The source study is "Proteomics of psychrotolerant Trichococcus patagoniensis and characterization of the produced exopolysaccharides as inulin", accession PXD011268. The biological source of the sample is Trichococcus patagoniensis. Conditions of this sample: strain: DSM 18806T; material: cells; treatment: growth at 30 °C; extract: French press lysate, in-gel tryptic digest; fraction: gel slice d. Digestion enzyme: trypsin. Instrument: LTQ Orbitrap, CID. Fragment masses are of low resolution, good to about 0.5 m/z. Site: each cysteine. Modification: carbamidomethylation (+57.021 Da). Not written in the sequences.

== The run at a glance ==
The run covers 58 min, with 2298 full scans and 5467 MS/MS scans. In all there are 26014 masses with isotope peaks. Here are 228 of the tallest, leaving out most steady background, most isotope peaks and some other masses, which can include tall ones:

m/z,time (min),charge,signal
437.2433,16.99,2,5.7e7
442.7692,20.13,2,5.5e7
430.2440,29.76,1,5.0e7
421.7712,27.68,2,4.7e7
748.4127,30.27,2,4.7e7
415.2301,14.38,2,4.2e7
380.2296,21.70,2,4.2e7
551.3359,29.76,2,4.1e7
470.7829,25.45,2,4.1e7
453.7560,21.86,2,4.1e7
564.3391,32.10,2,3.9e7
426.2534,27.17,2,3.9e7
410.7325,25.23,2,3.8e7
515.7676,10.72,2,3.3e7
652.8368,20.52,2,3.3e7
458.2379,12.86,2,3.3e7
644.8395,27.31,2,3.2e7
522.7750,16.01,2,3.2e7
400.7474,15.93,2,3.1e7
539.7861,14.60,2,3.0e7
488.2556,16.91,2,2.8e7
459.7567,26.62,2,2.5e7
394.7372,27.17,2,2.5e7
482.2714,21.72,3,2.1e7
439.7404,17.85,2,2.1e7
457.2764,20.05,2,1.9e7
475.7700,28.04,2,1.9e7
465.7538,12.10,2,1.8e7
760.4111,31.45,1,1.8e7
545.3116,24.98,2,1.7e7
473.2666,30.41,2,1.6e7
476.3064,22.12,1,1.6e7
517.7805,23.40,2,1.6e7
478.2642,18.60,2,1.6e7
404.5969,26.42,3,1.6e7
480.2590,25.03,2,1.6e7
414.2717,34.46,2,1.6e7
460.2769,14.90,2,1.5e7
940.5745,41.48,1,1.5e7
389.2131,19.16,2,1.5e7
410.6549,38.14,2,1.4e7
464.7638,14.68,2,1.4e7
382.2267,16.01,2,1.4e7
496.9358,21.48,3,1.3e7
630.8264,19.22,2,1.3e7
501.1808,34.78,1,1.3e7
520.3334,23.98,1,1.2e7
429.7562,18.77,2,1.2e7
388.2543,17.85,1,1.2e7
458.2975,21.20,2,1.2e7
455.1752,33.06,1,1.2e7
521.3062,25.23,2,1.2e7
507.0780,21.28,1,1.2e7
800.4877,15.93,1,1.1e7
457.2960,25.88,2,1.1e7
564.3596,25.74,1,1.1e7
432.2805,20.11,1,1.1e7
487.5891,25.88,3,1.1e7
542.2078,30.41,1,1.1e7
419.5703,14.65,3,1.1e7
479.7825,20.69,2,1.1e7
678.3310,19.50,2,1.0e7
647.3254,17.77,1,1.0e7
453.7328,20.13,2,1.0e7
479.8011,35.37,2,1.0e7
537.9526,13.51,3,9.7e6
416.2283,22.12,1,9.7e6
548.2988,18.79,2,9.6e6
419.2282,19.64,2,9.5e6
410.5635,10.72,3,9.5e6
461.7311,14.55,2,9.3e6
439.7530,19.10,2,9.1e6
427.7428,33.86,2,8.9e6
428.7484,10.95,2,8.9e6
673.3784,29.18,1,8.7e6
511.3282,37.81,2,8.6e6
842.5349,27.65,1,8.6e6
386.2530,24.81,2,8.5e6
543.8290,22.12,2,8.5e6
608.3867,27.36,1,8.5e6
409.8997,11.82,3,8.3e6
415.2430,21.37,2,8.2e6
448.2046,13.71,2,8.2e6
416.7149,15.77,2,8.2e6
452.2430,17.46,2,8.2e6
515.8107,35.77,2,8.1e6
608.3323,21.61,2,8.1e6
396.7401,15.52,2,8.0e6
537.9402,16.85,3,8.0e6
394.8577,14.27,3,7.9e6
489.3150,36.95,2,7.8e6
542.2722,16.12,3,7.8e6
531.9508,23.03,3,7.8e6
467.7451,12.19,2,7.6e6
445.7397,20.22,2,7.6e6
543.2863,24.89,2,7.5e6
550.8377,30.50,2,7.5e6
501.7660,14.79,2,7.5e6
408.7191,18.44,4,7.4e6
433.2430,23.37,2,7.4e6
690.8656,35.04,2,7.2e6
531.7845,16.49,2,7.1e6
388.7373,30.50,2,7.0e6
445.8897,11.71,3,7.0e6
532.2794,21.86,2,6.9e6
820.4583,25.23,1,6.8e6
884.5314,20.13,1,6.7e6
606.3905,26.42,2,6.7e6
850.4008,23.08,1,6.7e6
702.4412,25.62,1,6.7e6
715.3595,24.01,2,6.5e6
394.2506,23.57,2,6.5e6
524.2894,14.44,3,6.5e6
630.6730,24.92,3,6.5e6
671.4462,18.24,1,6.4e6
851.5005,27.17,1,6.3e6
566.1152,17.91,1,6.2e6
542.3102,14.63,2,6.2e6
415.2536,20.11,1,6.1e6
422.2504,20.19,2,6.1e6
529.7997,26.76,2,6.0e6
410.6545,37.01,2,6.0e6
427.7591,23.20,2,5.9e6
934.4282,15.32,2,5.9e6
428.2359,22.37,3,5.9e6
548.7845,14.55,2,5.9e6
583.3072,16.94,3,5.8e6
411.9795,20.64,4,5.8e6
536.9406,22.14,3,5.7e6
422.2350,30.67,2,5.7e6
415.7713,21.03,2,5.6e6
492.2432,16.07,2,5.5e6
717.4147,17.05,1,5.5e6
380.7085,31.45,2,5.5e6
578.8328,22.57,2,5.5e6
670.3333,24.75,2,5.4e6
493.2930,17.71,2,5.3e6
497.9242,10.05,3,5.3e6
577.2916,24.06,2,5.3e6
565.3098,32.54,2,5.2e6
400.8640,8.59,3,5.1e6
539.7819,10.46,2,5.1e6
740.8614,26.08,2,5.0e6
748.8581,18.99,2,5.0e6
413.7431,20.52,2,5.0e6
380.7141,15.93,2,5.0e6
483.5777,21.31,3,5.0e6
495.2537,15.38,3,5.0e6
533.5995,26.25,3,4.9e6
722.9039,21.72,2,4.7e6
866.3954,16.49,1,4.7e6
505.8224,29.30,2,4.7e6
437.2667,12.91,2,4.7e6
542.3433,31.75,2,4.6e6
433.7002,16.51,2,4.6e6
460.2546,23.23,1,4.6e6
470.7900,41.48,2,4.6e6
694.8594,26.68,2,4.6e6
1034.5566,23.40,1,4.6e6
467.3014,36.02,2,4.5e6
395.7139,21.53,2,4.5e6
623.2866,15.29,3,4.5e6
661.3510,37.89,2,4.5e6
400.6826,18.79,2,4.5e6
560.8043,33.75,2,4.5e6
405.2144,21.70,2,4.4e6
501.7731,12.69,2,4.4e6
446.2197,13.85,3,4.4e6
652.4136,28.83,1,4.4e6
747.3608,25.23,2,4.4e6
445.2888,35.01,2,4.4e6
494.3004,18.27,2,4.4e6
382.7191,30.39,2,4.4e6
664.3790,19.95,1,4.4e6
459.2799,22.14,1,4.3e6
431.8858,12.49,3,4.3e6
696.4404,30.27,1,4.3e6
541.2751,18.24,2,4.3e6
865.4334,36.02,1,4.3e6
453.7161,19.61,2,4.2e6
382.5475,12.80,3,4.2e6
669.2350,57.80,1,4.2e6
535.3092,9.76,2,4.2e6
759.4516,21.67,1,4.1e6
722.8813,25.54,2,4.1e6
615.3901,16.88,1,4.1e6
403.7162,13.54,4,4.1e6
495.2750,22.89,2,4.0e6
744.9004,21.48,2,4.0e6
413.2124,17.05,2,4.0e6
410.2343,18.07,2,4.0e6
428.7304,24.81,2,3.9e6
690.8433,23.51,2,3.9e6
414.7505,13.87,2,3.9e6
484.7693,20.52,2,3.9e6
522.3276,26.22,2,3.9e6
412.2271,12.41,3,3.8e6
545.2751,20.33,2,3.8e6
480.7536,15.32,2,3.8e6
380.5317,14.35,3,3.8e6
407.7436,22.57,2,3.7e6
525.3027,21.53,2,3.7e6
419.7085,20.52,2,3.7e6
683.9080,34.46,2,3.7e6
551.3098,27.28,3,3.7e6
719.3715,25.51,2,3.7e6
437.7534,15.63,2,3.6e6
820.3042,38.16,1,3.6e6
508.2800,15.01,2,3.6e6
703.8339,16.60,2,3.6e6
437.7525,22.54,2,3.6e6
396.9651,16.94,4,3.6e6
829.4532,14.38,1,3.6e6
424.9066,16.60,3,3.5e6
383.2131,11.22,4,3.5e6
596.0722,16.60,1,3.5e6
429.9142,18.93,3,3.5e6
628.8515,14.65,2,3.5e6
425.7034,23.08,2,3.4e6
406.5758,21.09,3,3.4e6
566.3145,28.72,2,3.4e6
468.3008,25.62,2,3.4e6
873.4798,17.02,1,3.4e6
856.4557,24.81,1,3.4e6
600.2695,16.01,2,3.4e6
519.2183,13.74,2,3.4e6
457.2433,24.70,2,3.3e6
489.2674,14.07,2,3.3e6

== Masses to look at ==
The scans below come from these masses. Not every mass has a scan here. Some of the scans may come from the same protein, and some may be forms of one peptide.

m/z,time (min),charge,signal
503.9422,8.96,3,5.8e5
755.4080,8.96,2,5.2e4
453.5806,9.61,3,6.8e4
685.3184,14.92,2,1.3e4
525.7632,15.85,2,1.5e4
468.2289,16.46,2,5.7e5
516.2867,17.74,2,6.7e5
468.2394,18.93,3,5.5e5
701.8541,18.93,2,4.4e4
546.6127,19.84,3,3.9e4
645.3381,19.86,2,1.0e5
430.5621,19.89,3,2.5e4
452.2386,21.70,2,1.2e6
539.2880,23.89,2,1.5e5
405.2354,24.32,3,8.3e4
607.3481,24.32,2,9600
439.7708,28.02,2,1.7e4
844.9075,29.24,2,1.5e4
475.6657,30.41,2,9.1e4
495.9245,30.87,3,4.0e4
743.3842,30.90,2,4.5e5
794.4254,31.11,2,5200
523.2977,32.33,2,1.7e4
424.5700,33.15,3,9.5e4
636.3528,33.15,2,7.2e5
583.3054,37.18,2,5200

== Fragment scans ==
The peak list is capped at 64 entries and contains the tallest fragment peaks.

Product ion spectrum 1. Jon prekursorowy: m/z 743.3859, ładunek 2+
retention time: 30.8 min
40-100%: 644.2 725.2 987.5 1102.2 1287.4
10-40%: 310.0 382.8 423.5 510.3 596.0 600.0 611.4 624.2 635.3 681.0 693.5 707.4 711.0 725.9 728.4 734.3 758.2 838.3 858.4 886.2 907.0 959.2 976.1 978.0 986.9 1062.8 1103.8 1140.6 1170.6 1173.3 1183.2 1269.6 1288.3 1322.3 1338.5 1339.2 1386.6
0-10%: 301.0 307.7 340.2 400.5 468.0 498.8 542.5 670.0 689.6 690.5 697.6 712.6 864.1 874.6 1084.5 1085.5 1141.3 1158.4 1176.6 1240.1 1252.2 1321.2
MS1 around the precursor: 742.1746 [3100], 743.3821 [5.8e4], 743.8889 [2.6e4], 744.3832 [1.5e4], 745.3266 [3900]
Proposed peptide: VVNADTQFTSLYK
Confidence: secure
Ions assigned:
y(2)	310.0
b(5)	498.8
y(4)	510.3
y(9)-H2O 2+	542.5
b(6)	600.0
y(5)	611.4
y(11)-H2O 2+	635.3
y(11) 2+	644.2
b(7)	728.4
parent-H2O 2+	734.3
y(6)	758.2
y(7)	886.2
b(9)-NH3	959.2
b(9)	976.1
y(8)	987.5
y(9)	1102.2
b(11)-H2O	1158.4
y(10)	1173.3
b(11)	1176.6
y(11)	1287.4
y(11) isotope	1288.3
b(12)-NH3	1322.3
b(12)	1339.2
y(12)	1386.6

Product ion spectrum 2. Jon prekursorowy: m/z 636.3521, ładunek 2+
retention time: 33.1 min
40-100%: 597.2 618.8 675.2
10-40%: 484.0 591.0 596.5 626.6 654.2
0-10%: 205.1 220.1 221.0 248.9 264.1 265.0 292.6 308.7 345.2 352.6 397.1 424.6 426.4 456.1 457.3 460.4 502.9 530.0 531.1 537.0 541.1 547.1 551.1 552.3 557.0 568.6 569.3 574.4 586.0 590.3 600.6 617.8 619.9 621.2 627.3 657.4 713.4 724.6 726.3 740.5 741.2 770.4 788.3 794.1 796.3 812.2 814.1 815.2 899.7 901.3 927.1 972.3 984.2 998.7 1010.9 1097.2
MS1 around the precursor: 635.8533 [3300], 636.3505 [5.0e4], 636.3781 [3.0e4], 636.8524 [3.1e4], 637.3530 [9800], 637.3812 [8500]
Proposed peptide: AVEALLGSADGLR
Confidence: secure
Ions assigned:
a(5)	456.1
b(5)	484.0
y(5)	531.1
y(11) 2+	551.1
b(6)	597.2
y(12) 2+	600.6
parent-H2O 2+	627.3
b(7)	654.2
y(7)	675.2
b(8)	741.2
y(8)	788.3
b(9)-H2O	794.1
b(9)	812.2
y(9)	901.3
b(10)	927.1
y(10)	972.3
b(11)	984.2

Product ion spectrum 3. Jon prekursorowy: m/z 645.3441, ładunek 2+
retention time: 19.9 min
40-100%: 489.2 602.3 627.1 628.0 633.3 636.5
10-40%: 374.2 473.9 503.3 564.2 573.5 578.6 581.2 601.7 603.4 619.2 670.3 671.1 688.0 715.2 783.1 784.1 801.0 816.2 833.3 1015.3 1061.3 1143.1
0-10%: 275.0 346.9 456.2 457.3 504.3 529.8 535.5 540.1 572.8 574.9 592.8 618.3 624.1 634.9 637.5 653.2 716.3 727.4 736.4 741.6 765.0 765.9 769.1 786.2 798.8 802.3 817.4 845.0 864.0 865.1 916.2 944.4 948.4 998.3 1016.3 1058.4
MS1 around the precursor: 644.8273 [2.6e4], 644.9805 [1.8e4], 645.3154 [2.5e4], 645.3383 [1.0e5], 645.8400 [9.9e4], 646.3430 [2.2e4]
Proposed peptide: GSSNQTIIDVQK
Confidence: probable
Ions assigned:
y(2)	275.0
y(3)	374.2
b(5)	473.9
y(4)	489.2
y(9) 2+	529.8
b(6)	574.9
y(5)	602.3
y(5) isotope	603.4
parent-H2O 2+	636.5
b(7)	688.0
y(6)	715.2
y(6) isotope	716.3
b(8)-H2O	783.1
y(7)	816.2
y(7) isotope	817.4
b(9)	916.2
y(8)	944.4
b(10)-NH3	998.3
b(10)	1015.3
b(10) isotope	1016.3
y(9)	1058.4

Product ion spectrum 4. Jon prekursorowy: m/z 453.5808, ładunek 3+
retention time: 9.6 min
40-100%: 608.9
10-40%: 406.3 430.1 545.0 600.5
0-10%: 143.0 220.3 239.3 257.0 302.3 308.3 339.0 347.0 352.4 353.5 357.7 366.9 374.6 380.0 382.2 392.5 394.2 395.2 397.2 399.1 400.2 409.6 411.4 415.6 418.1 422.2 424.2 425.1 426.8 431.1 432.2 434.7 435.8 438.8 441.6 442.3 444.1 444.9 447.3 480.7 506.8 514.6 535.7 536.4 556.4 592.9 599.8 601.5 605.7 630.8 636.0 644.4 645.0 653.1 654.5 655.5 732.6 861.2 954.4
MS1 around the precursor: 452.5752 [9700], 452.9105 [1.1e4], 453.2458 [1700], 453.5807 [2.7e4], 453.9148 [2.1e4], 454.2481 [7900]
Proposed peptide: AAQQVEEQKSLK
Confidence: secure
Ions assigned:
b(2)	143.0
y(6) 2+	366.9
y(10)-H2O 3+	400.2
y(10) 3+	406.3
y(11) 3+	430.1
y(8) 2+	480.7
y(9) 2+	545.0
y(10)-H2O 2+	599.8
y(10) 2+	608.9
y(11) 2+	644.4

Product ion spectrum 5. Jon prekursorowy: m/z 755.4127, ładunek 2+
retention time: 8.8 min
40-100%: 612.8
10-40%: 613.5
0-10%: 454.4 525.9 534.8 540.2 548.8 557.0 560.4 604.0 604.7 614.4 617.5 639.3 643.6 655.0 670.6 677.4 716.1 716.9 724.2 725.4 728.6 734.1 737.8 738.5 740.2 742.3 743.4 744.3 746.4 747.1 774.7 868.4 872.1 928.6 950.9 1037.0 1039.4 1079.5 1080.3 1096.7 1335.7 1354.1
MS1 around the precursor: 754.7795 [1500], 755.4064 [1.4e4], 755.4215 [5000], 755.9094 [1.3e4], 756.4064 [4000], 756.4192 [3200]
Proposed peptide: AVDKPAGEVSRPQR
Confidence: secure
Ions assigned:
y(10) 2+	548.8
y(11)-H2O 2+	604.0
y(11) 2+	612.8
y(12) 2+	670.6
y(6)	742.3
parent-H2O 2+	746.4
y(10)-NH3	1079.5
y(10)-NH3 isotope	1080.3
b(13)	1335.7

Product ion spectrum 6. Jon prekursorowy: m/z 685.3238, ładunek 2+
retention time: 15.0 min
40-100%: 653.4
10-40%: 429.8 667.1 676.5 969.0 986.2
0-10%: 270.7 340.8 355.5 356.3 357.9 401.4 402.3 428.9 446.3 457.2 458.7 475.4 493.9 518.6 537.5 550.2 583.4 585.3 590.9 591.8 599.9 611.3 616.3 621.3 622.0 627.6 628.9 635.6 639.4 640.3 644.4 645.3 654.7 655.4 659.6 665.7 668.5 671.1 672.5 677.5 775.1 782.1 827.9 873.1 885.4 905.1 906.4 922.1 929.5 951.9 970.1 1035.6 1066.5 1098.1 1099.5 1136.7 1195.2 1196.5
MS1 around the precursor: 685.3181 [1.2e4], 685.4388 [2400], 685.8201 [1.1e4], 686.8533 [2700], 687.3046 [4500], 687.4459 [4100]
Proposed peptide: GNVLGM[Oxidation]M[Oxidation]PHPER
Confidence: secure
Ions assigned:
y(9) 2+	550.2
y(5)	635.6
parent-H2O 2+	676.5
y(6)	782.1
y(8)	986.2
b(10)	1066.5
y(9)	1099.5

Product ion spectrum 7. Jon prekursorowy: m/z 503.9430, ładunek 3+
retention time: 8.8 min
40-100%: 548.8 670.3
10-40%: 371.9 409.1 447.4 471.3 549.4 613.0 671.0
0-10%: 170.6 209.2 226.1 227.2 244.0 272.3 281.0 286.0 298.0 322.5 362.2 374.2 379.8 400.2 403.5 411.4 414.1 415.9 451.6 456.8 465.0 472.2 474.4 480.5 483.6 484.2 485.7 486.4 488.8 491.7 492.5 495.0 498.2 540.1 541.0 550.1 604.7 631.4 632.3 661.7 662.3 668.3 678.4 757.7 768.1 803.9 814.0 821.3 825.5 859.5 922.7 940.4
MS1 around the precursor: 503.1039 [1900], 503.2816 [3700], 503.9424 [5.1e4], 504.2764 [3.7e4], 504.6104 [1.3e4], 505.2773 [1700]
Same neutral mass as scan 5, at another charge and at about the same time. Recurring here: scan 5's y(10) 2+, y(11) 2+ and y(12) 2+.
Proposed peptide: AVDKPAGEVSRPQR
Confidence: secure
Ions assigned:
y(6) 2+	371.9
y(11) 3+	409.1
y(12) 3+	447.4
y(8) 2+	465.0
y(10) 2+	548.8
y(11) 2+	613.0
y(12) 2+	670.3

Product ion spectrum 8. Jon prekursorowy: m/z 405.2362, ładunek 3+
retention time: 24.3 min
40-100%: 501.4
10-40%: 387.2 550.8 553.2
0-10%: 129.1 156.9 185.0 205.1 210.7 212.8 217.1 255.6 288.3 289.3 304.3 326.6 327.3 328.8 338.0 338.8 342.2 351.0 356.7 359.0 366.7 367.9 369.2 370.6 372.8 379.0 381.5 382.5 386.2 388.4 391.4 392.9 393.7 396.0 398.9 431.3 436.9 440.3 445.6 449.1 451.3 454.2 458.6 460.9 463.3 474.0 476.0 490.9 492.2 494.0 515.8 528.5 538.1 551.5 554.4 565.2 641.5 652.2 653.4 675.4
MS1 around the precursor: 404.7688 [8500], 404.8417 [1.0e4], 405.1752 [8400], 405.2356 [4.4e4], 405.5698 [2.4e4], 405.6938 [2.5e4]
Proposed peptide: LVERLEGLER
Confidence: secure
Ions assigned:
a(2)	185.0
b(2)	212.8
b(6) 2+	370.6
y(4)	474.0
y(8) 2+	501.4
y(9) 2+	550.8

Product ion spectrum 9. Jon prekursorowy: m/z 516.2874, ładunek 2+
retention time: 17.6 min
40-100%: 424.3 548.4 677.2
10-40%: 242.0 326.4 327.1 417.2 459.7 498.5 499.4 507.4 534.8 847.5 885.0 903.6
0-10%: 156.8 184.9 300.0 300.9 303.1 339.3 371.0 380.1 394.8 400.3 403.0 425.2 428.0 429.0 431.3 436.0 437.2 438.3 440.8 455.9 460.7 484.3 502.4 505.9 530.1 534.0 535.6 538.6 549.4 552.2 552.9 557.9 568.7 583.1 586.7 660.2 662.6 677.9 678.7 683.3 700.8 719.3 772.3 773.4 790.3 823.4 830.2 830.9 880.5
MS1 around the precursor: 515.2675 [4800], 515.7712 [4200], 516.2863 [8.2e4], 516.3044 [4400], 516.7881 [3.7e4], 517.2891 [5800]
Proposed peptide: LAGIEMNRK
Confidence: secure
Ions assigned:
b(3)	242.0
y(2)	303.1
a(4)	327.1
y(3)	417.2
y(7) 2+	424.3
y(8) 2+	459.7
b(5)	484.3
parent-H2O 2+	507.4
y(4)	548.4
y(4) isotope	549.4
y(5)	677.2
y(6)	790.3
y(7)	847.5

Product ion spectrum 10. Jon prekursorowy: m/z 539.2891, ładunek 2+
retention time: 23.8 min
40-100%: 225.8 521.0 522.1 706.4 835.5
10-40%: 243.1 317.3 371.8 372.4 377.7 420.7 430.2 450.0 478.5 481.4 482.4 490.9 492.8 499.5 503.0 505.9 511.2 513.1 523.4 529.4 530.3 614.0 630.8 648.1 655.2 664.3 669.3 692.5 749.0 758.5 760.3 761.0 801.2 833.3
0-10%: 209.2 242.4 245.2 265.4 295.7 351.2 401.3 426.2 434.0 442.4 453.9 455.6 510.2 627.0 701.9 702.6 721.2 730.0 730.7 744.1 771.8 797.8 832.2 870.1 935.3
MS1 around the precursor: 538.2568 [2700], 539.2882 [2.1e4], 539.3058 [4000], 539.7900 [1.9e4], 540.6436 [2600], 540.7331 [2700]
Proposed peptide: NQEYILAAR
Confidence: secure
Ions assigned:
b(2)	243.1
y(3)	317.3
b(3)	371.8
y(4)	430.2
parent-H2O 2+	530.3
b(5)	648.1
y(6)	706.4
y(7)	835.5

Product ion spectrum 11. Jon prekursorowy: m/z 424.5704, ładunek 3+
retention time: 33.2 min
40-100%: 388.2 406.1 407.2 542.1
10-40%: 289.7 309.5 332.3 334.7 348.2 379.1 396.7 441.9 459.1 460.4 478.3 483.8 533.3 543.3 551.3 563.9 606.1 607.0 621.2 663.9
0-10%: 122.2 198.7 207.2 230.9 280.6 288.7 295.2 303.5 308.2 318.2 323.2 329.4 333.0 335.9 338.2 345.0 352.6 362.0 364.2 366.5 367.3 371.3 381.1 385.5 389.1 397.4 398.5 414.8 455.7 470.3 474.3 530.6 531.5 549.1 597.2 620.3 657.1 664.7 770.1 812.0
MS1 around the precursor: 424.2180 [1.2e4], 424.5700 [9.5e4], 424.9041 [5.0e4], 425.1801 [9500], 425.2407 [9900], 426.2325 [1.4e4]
Proposed peptide: AVEALLGSADGLR
Confidence: secure
Ions assigned:
y(6) 2+	309.5
y(7) 2+	338.2
y(3)	345.0
b(8) 2+	371.3
b(11)-H2O 2+	483.8
y(11)-H2O 2+	542.1
y(11) 2+	551.3
b(6)	597.2

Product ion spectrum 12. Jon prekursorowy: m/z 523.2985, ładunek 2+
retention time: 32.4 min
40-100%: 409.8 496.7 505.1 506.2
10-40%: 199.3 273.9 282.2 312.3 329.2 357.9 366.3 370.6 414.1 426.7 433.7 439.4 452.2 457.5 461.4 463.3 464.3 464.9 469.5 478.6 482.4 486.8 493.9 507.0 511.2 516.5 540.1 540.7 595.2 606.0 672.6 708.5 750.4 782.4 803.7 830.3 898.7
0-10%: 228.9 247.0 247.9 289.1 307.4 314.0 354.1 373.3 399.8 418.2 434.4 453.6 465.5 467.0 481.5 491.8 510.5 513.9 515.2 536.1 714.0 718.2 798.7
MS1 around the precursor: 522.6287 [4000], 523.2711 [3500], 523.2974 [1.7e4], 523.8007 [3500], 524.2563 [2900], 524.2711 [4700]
Proposed peptide: unidentified

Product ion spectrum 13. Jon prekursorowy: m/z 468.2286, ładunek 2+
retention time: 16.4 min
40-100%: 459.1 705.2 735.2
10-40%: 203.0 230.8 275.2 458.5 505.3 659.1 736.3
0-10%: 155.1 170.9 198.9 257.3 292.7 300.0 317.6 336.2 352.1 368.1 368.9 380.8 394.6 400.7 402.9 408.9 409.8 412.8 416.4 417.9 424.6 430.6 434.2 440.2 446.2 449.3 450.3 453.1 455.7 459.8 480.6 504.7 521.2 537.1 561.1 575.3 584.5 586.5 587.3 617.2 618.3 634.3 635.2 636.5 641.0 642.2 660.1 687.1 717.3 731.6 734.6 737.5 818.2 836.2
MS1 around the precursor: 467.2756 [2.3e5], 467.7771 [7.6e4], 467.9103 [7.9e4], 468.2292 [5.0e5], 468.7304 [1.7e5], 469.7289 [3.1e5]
Proposed peptide: VMSIADDGK
Confidence: secure
Ions assigned:
a(2)	203.0
b(2)	230.8
b(3)-H2O	300.0
y(4)	434.2
parent-H2O 2+	459.1
y(5)	505.3
b(6)	617.2
y(6)	618.3
y(7)	705.2
y(8)-H2O	818.2

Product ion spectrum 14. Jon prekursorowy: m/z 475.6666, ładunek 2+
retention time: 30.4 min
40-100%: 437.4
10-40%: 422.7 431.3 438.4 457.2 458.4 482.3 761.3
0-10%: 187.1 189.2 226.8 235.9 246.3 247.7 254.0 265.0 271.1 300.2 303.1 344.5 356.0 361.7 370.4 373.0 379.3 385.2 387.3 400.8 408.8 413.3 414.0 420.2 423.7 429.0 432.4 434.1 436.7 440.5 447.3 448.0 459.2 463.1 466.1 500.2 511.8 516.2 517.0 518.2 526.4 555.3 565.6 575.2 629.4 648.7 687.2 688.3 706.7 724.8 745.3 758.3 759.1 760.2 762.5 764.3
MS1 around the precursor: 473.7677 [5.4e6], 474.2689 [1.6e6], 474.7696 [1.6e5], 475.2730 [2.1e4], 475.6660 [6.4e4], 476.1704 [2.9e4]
Proposed peptide: no reliable match

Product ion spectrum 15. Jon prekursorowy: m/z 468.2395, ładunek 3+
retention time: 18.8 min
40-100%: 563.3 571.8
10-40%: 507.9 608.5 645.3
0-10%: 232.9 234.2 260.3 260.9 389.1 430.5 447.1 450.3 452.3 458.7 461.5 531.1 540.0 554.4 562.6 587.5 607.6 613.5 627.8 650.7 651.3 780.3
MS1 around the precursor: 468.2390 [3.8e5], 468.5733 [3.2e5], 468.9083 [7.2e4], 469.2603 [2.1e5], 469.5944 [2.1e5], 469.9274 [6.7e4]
Proposed peptide: LFQSM[Oxidation]VENYKK
Confidence: probable
Ions assigned:
y(6) 3+ or b(2)	260.9
y(8) 2+	507.9
y(9) 2+	571.8
y(10) 2+	645.3

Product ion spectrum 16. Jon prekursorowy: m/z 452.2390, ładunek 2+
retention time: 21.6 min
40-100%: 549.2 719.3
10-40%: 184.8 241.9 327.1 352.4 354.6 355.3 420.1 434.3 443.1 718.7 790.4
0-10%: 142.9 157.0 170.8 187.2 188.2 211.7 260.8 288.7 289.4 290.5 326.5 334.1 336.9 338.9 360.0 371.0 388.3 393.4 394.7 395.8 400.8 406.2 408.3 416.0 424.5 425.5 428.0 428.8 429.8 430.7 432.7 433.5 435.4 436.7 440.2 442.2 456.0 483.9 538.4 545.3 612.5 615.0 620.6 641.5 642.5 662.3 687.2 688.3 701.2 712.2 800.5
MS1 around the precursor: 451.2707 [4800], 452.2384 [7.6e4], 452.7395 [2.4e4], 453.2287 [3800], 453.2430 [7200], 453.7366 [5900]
Relative to scan 9, the neutral mass is about 128.10 Da lighter. Recurring here: scan 9's b(3). Shifted by that mass: that scan's y(4) to 420.1 (y(3) here), y(5) to 549.2 (y(4) here), y(6) to 662.3 (y(5) here), y(7) to 719.3 (y(6) here).
Proposed peptide: LAGIEMNR
Confidence: secure
Ions assigned:
a(2) or y(1)-H2O	157.0
b(2)	184.8
b(3)	241.9
b(4)	355.3
y(3)	420.1
parent-H2O 2+	443.1
y(4)	549.2
y(5)	662.3
b(7)-NH3	712.2
y(6)	719.3
y(7)	790.4

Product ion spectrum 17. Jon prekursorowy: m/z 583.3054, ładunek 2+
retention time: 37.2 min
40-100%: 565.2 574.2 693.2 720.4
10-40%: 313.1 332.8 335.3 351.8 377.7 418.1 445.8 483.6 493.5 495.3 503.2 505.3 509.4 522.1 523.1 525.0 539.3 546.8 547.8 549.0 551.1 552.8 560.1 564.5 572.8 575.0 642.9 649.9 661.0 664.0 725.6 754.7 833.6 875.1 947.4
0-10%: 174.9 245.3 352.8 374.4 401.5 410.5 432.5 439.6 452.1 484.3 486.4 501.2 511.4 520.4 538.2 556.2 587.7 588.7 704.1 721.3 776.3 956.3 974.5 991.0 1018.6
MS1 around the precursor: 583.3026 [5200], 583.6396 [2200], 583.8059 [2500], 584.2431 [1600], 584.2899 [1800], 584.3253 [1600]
Proposed peptide: FANIMSEVVR
Confidence: secure
Ions assigned:
y(1)	174.9
y(4)-H2O	484.3
b(5)-NH3	560.1
parent-H2O 2+	574.2
y(6)	720.4
y(6) isotope	721.3
b(7)-NH3	776.3
y(7)	833.6
y(8)	947.4
b(9)-NH3	974.5
y(9)	1018.6

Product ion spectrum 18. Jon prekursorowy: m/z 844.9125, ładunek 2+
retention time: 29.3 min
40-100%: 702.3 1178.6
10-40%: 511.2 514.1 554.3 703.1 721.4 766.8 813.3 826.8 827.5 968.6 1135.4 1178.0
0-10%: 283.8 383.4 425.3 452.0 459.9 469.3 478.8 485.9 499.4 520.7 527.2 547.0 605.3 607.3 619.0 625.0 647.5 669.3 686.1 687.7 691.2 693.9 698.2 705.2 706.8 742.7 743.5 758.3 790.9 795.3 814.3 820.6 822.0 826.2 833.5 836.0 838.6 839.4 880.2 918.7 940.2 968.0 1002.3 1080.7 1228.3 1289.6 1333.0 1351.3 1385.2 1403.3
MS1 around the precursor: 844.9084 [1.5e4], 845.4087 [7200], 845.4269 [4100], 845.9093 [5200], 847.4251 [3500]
Proposed peptide: VGEPQPIEGLDESYR
Confidence: secure
Ions assigned:
b(4)	383.4
y(3)	425.3
b(5)	511.2
y(4)	554.3
y(5)	669.3
y(12) 2+	702.3
b(7)	721.4
y(13) 2+	766.8
y(14) 2+	795.3
b(8)-NH3	833.5
parent-H2O 2+	836.0
y(7)	839.4
y(8)	968.6
b(11)	1135.4
y(10)	1178.6
y(11)-NH3	1289.6

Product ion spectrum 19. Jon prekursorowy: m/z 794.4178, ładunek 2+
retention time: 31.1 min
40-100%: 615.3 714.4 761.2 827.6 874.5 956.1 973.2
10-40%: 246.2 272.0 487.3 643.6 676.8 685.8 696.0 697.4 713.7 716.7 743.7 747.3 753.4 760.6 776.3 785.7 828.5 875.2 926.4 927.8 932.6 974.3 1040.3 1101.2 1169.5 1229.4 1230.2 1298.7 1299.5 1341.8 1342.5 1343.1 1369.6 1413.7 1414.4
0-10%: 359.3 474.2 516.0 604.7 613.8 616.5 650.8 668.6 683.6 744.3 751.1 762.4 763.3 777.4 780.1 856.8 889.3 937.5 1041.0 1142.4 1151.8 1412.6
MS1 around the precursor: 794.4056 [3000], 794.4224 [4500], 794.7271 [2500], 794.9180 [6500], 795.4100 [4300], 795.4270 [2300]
Proposed peptide: M[Oxidation]AAEENVLVQQIAR
Confidence: secure
Ions assigned:
y(2)	246.2
b(3)-H2O	272.0
y(3)	359.3
y(4)	487.3
y(5)	615.3
y(5) isotope	616.5
y(6)-NH3	697.4
y(6)	714.4
b(7)-NH3	744.3
b(7)	761.2
b(7) isotope	762.4
y(7)	827.6
y(7) isotope	828.5
b(8)	874.5
y(8)	926.4
b(9)	973.2
b(9) isotope	974.3
y(10)-H2O	1151.8
y(10)	1169.5
b(11)	1229.4
b(11) isotope	1230.2
y(11)	1298.7
y(11) isotope	1299.5
b(12)	1342.5
y(12)	1369.6
b(13)	1413.7

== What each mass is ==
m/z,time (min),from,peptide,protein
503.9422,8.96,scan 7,AVDKPAGEVSRPQR,S1 RNA binding domain protein (A0A2T5IPA4)
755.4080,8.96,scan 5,AVDKPAGEVSRPQR,S1 RNA binding domain protein (A0A2T5IPA4)
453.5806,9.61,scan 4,AAQQVEEQKSLK,Type IV pilus assembly protein PilO (A0A2T5IQA6)
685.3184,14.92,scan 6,GNVLGM[Oxidation]M[Oxidation]PHPER,purQ
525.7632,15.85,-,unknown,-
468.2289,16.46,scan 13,VMSIADDGK,S1 RNA binding domain protein (A0A2T5IPA4)
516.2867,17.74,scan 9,LAGIEMNRK,rplT
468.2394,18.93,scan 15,LFQSM[Oxidation]VENYKK,purQ
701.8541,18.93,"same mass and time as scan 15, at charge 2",LFQSM[Oxidation]VENYKK,purQ
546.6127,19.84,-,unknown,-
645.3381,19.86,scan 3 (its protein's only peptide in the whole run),GSSNQTIIDVQK,Anaerobic ribonucleoside-triphosphate reductase-activating protein (A0A2T5IJK4) (rests on one peptide)
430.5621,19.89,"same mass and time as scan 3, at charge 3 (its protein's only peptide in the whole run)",GSSNQTIIDVQK,Anaerobic ribonucleoside-triphosphate reductase-activating protein (A0A2T5IJK4) (rests on one peptide)
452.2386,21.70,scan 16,LAGIEMNR,rplT
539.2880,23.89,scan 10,NQEYILAAR,Oligopeptide transport system permease protein (A0A2T5IKX8)
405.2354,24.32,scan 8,LVERLEGLER,Type IV pilus assembly protein PilO (A0A2T5IQA6)
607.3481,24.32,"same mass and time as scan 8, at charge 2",LVERLEGLER,Type IV pilus assembly protein PilO (A0A2T5IQA6)
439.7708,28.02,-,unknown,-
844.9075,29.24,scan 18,VGEPQPIEGLDESYR,Type IV pilus assembly protein PilO (A0A2T5IQA6)
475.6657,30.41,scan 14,unknown,-
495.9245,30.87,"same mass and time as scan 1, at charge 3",VVNADTQFTSLYK,purQ
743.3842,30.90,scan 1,VVNADTQFTSLYK,purQ
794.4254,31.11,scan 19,M[Oxidation]AAEENVLVQQIAR,Type IV pilus assembly protein PilO (A0A2T5IQA6)
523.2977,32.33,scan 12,unknown,-
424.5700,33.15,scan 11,AVEALLGSADGLR,purQ
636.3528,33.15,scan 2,AVEALLGSADGLR,purQ
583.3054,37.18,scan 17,FANIMSEVVR,purQ

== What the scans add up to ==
- Scans 1, 2, 6, 11, 15 and 17: 5 peptides of Phosphoribosylformylglycinamidine synthase subunit PurQ (purQ, A0A2T5IIG9). These scans cover residues 65-74, 119-131 and 187-222 of its 226 residues.
- Scans 4, 8, 18 and 19: 4 peptides of Type IV pilus assembly protein PilO (C8U37_102111, A0A2T5IQA6). These scans cover residues 42-53, 93-121 and 140-149 of its 185 residues.
- Scans 5, 7 and 13: 2 peptides of S1 RNA binding domain protein (C8U37_10341, A0A2T5IPA4). These scans cover residues 60-68 and 76-89 of its 159 residues.
- Scans 9 and 16: 2 peptides of Large ribosomal subunit protein bL20 (rplT, A0A2T5IQY7). These scans cover residues 85-93 of its 119 residues.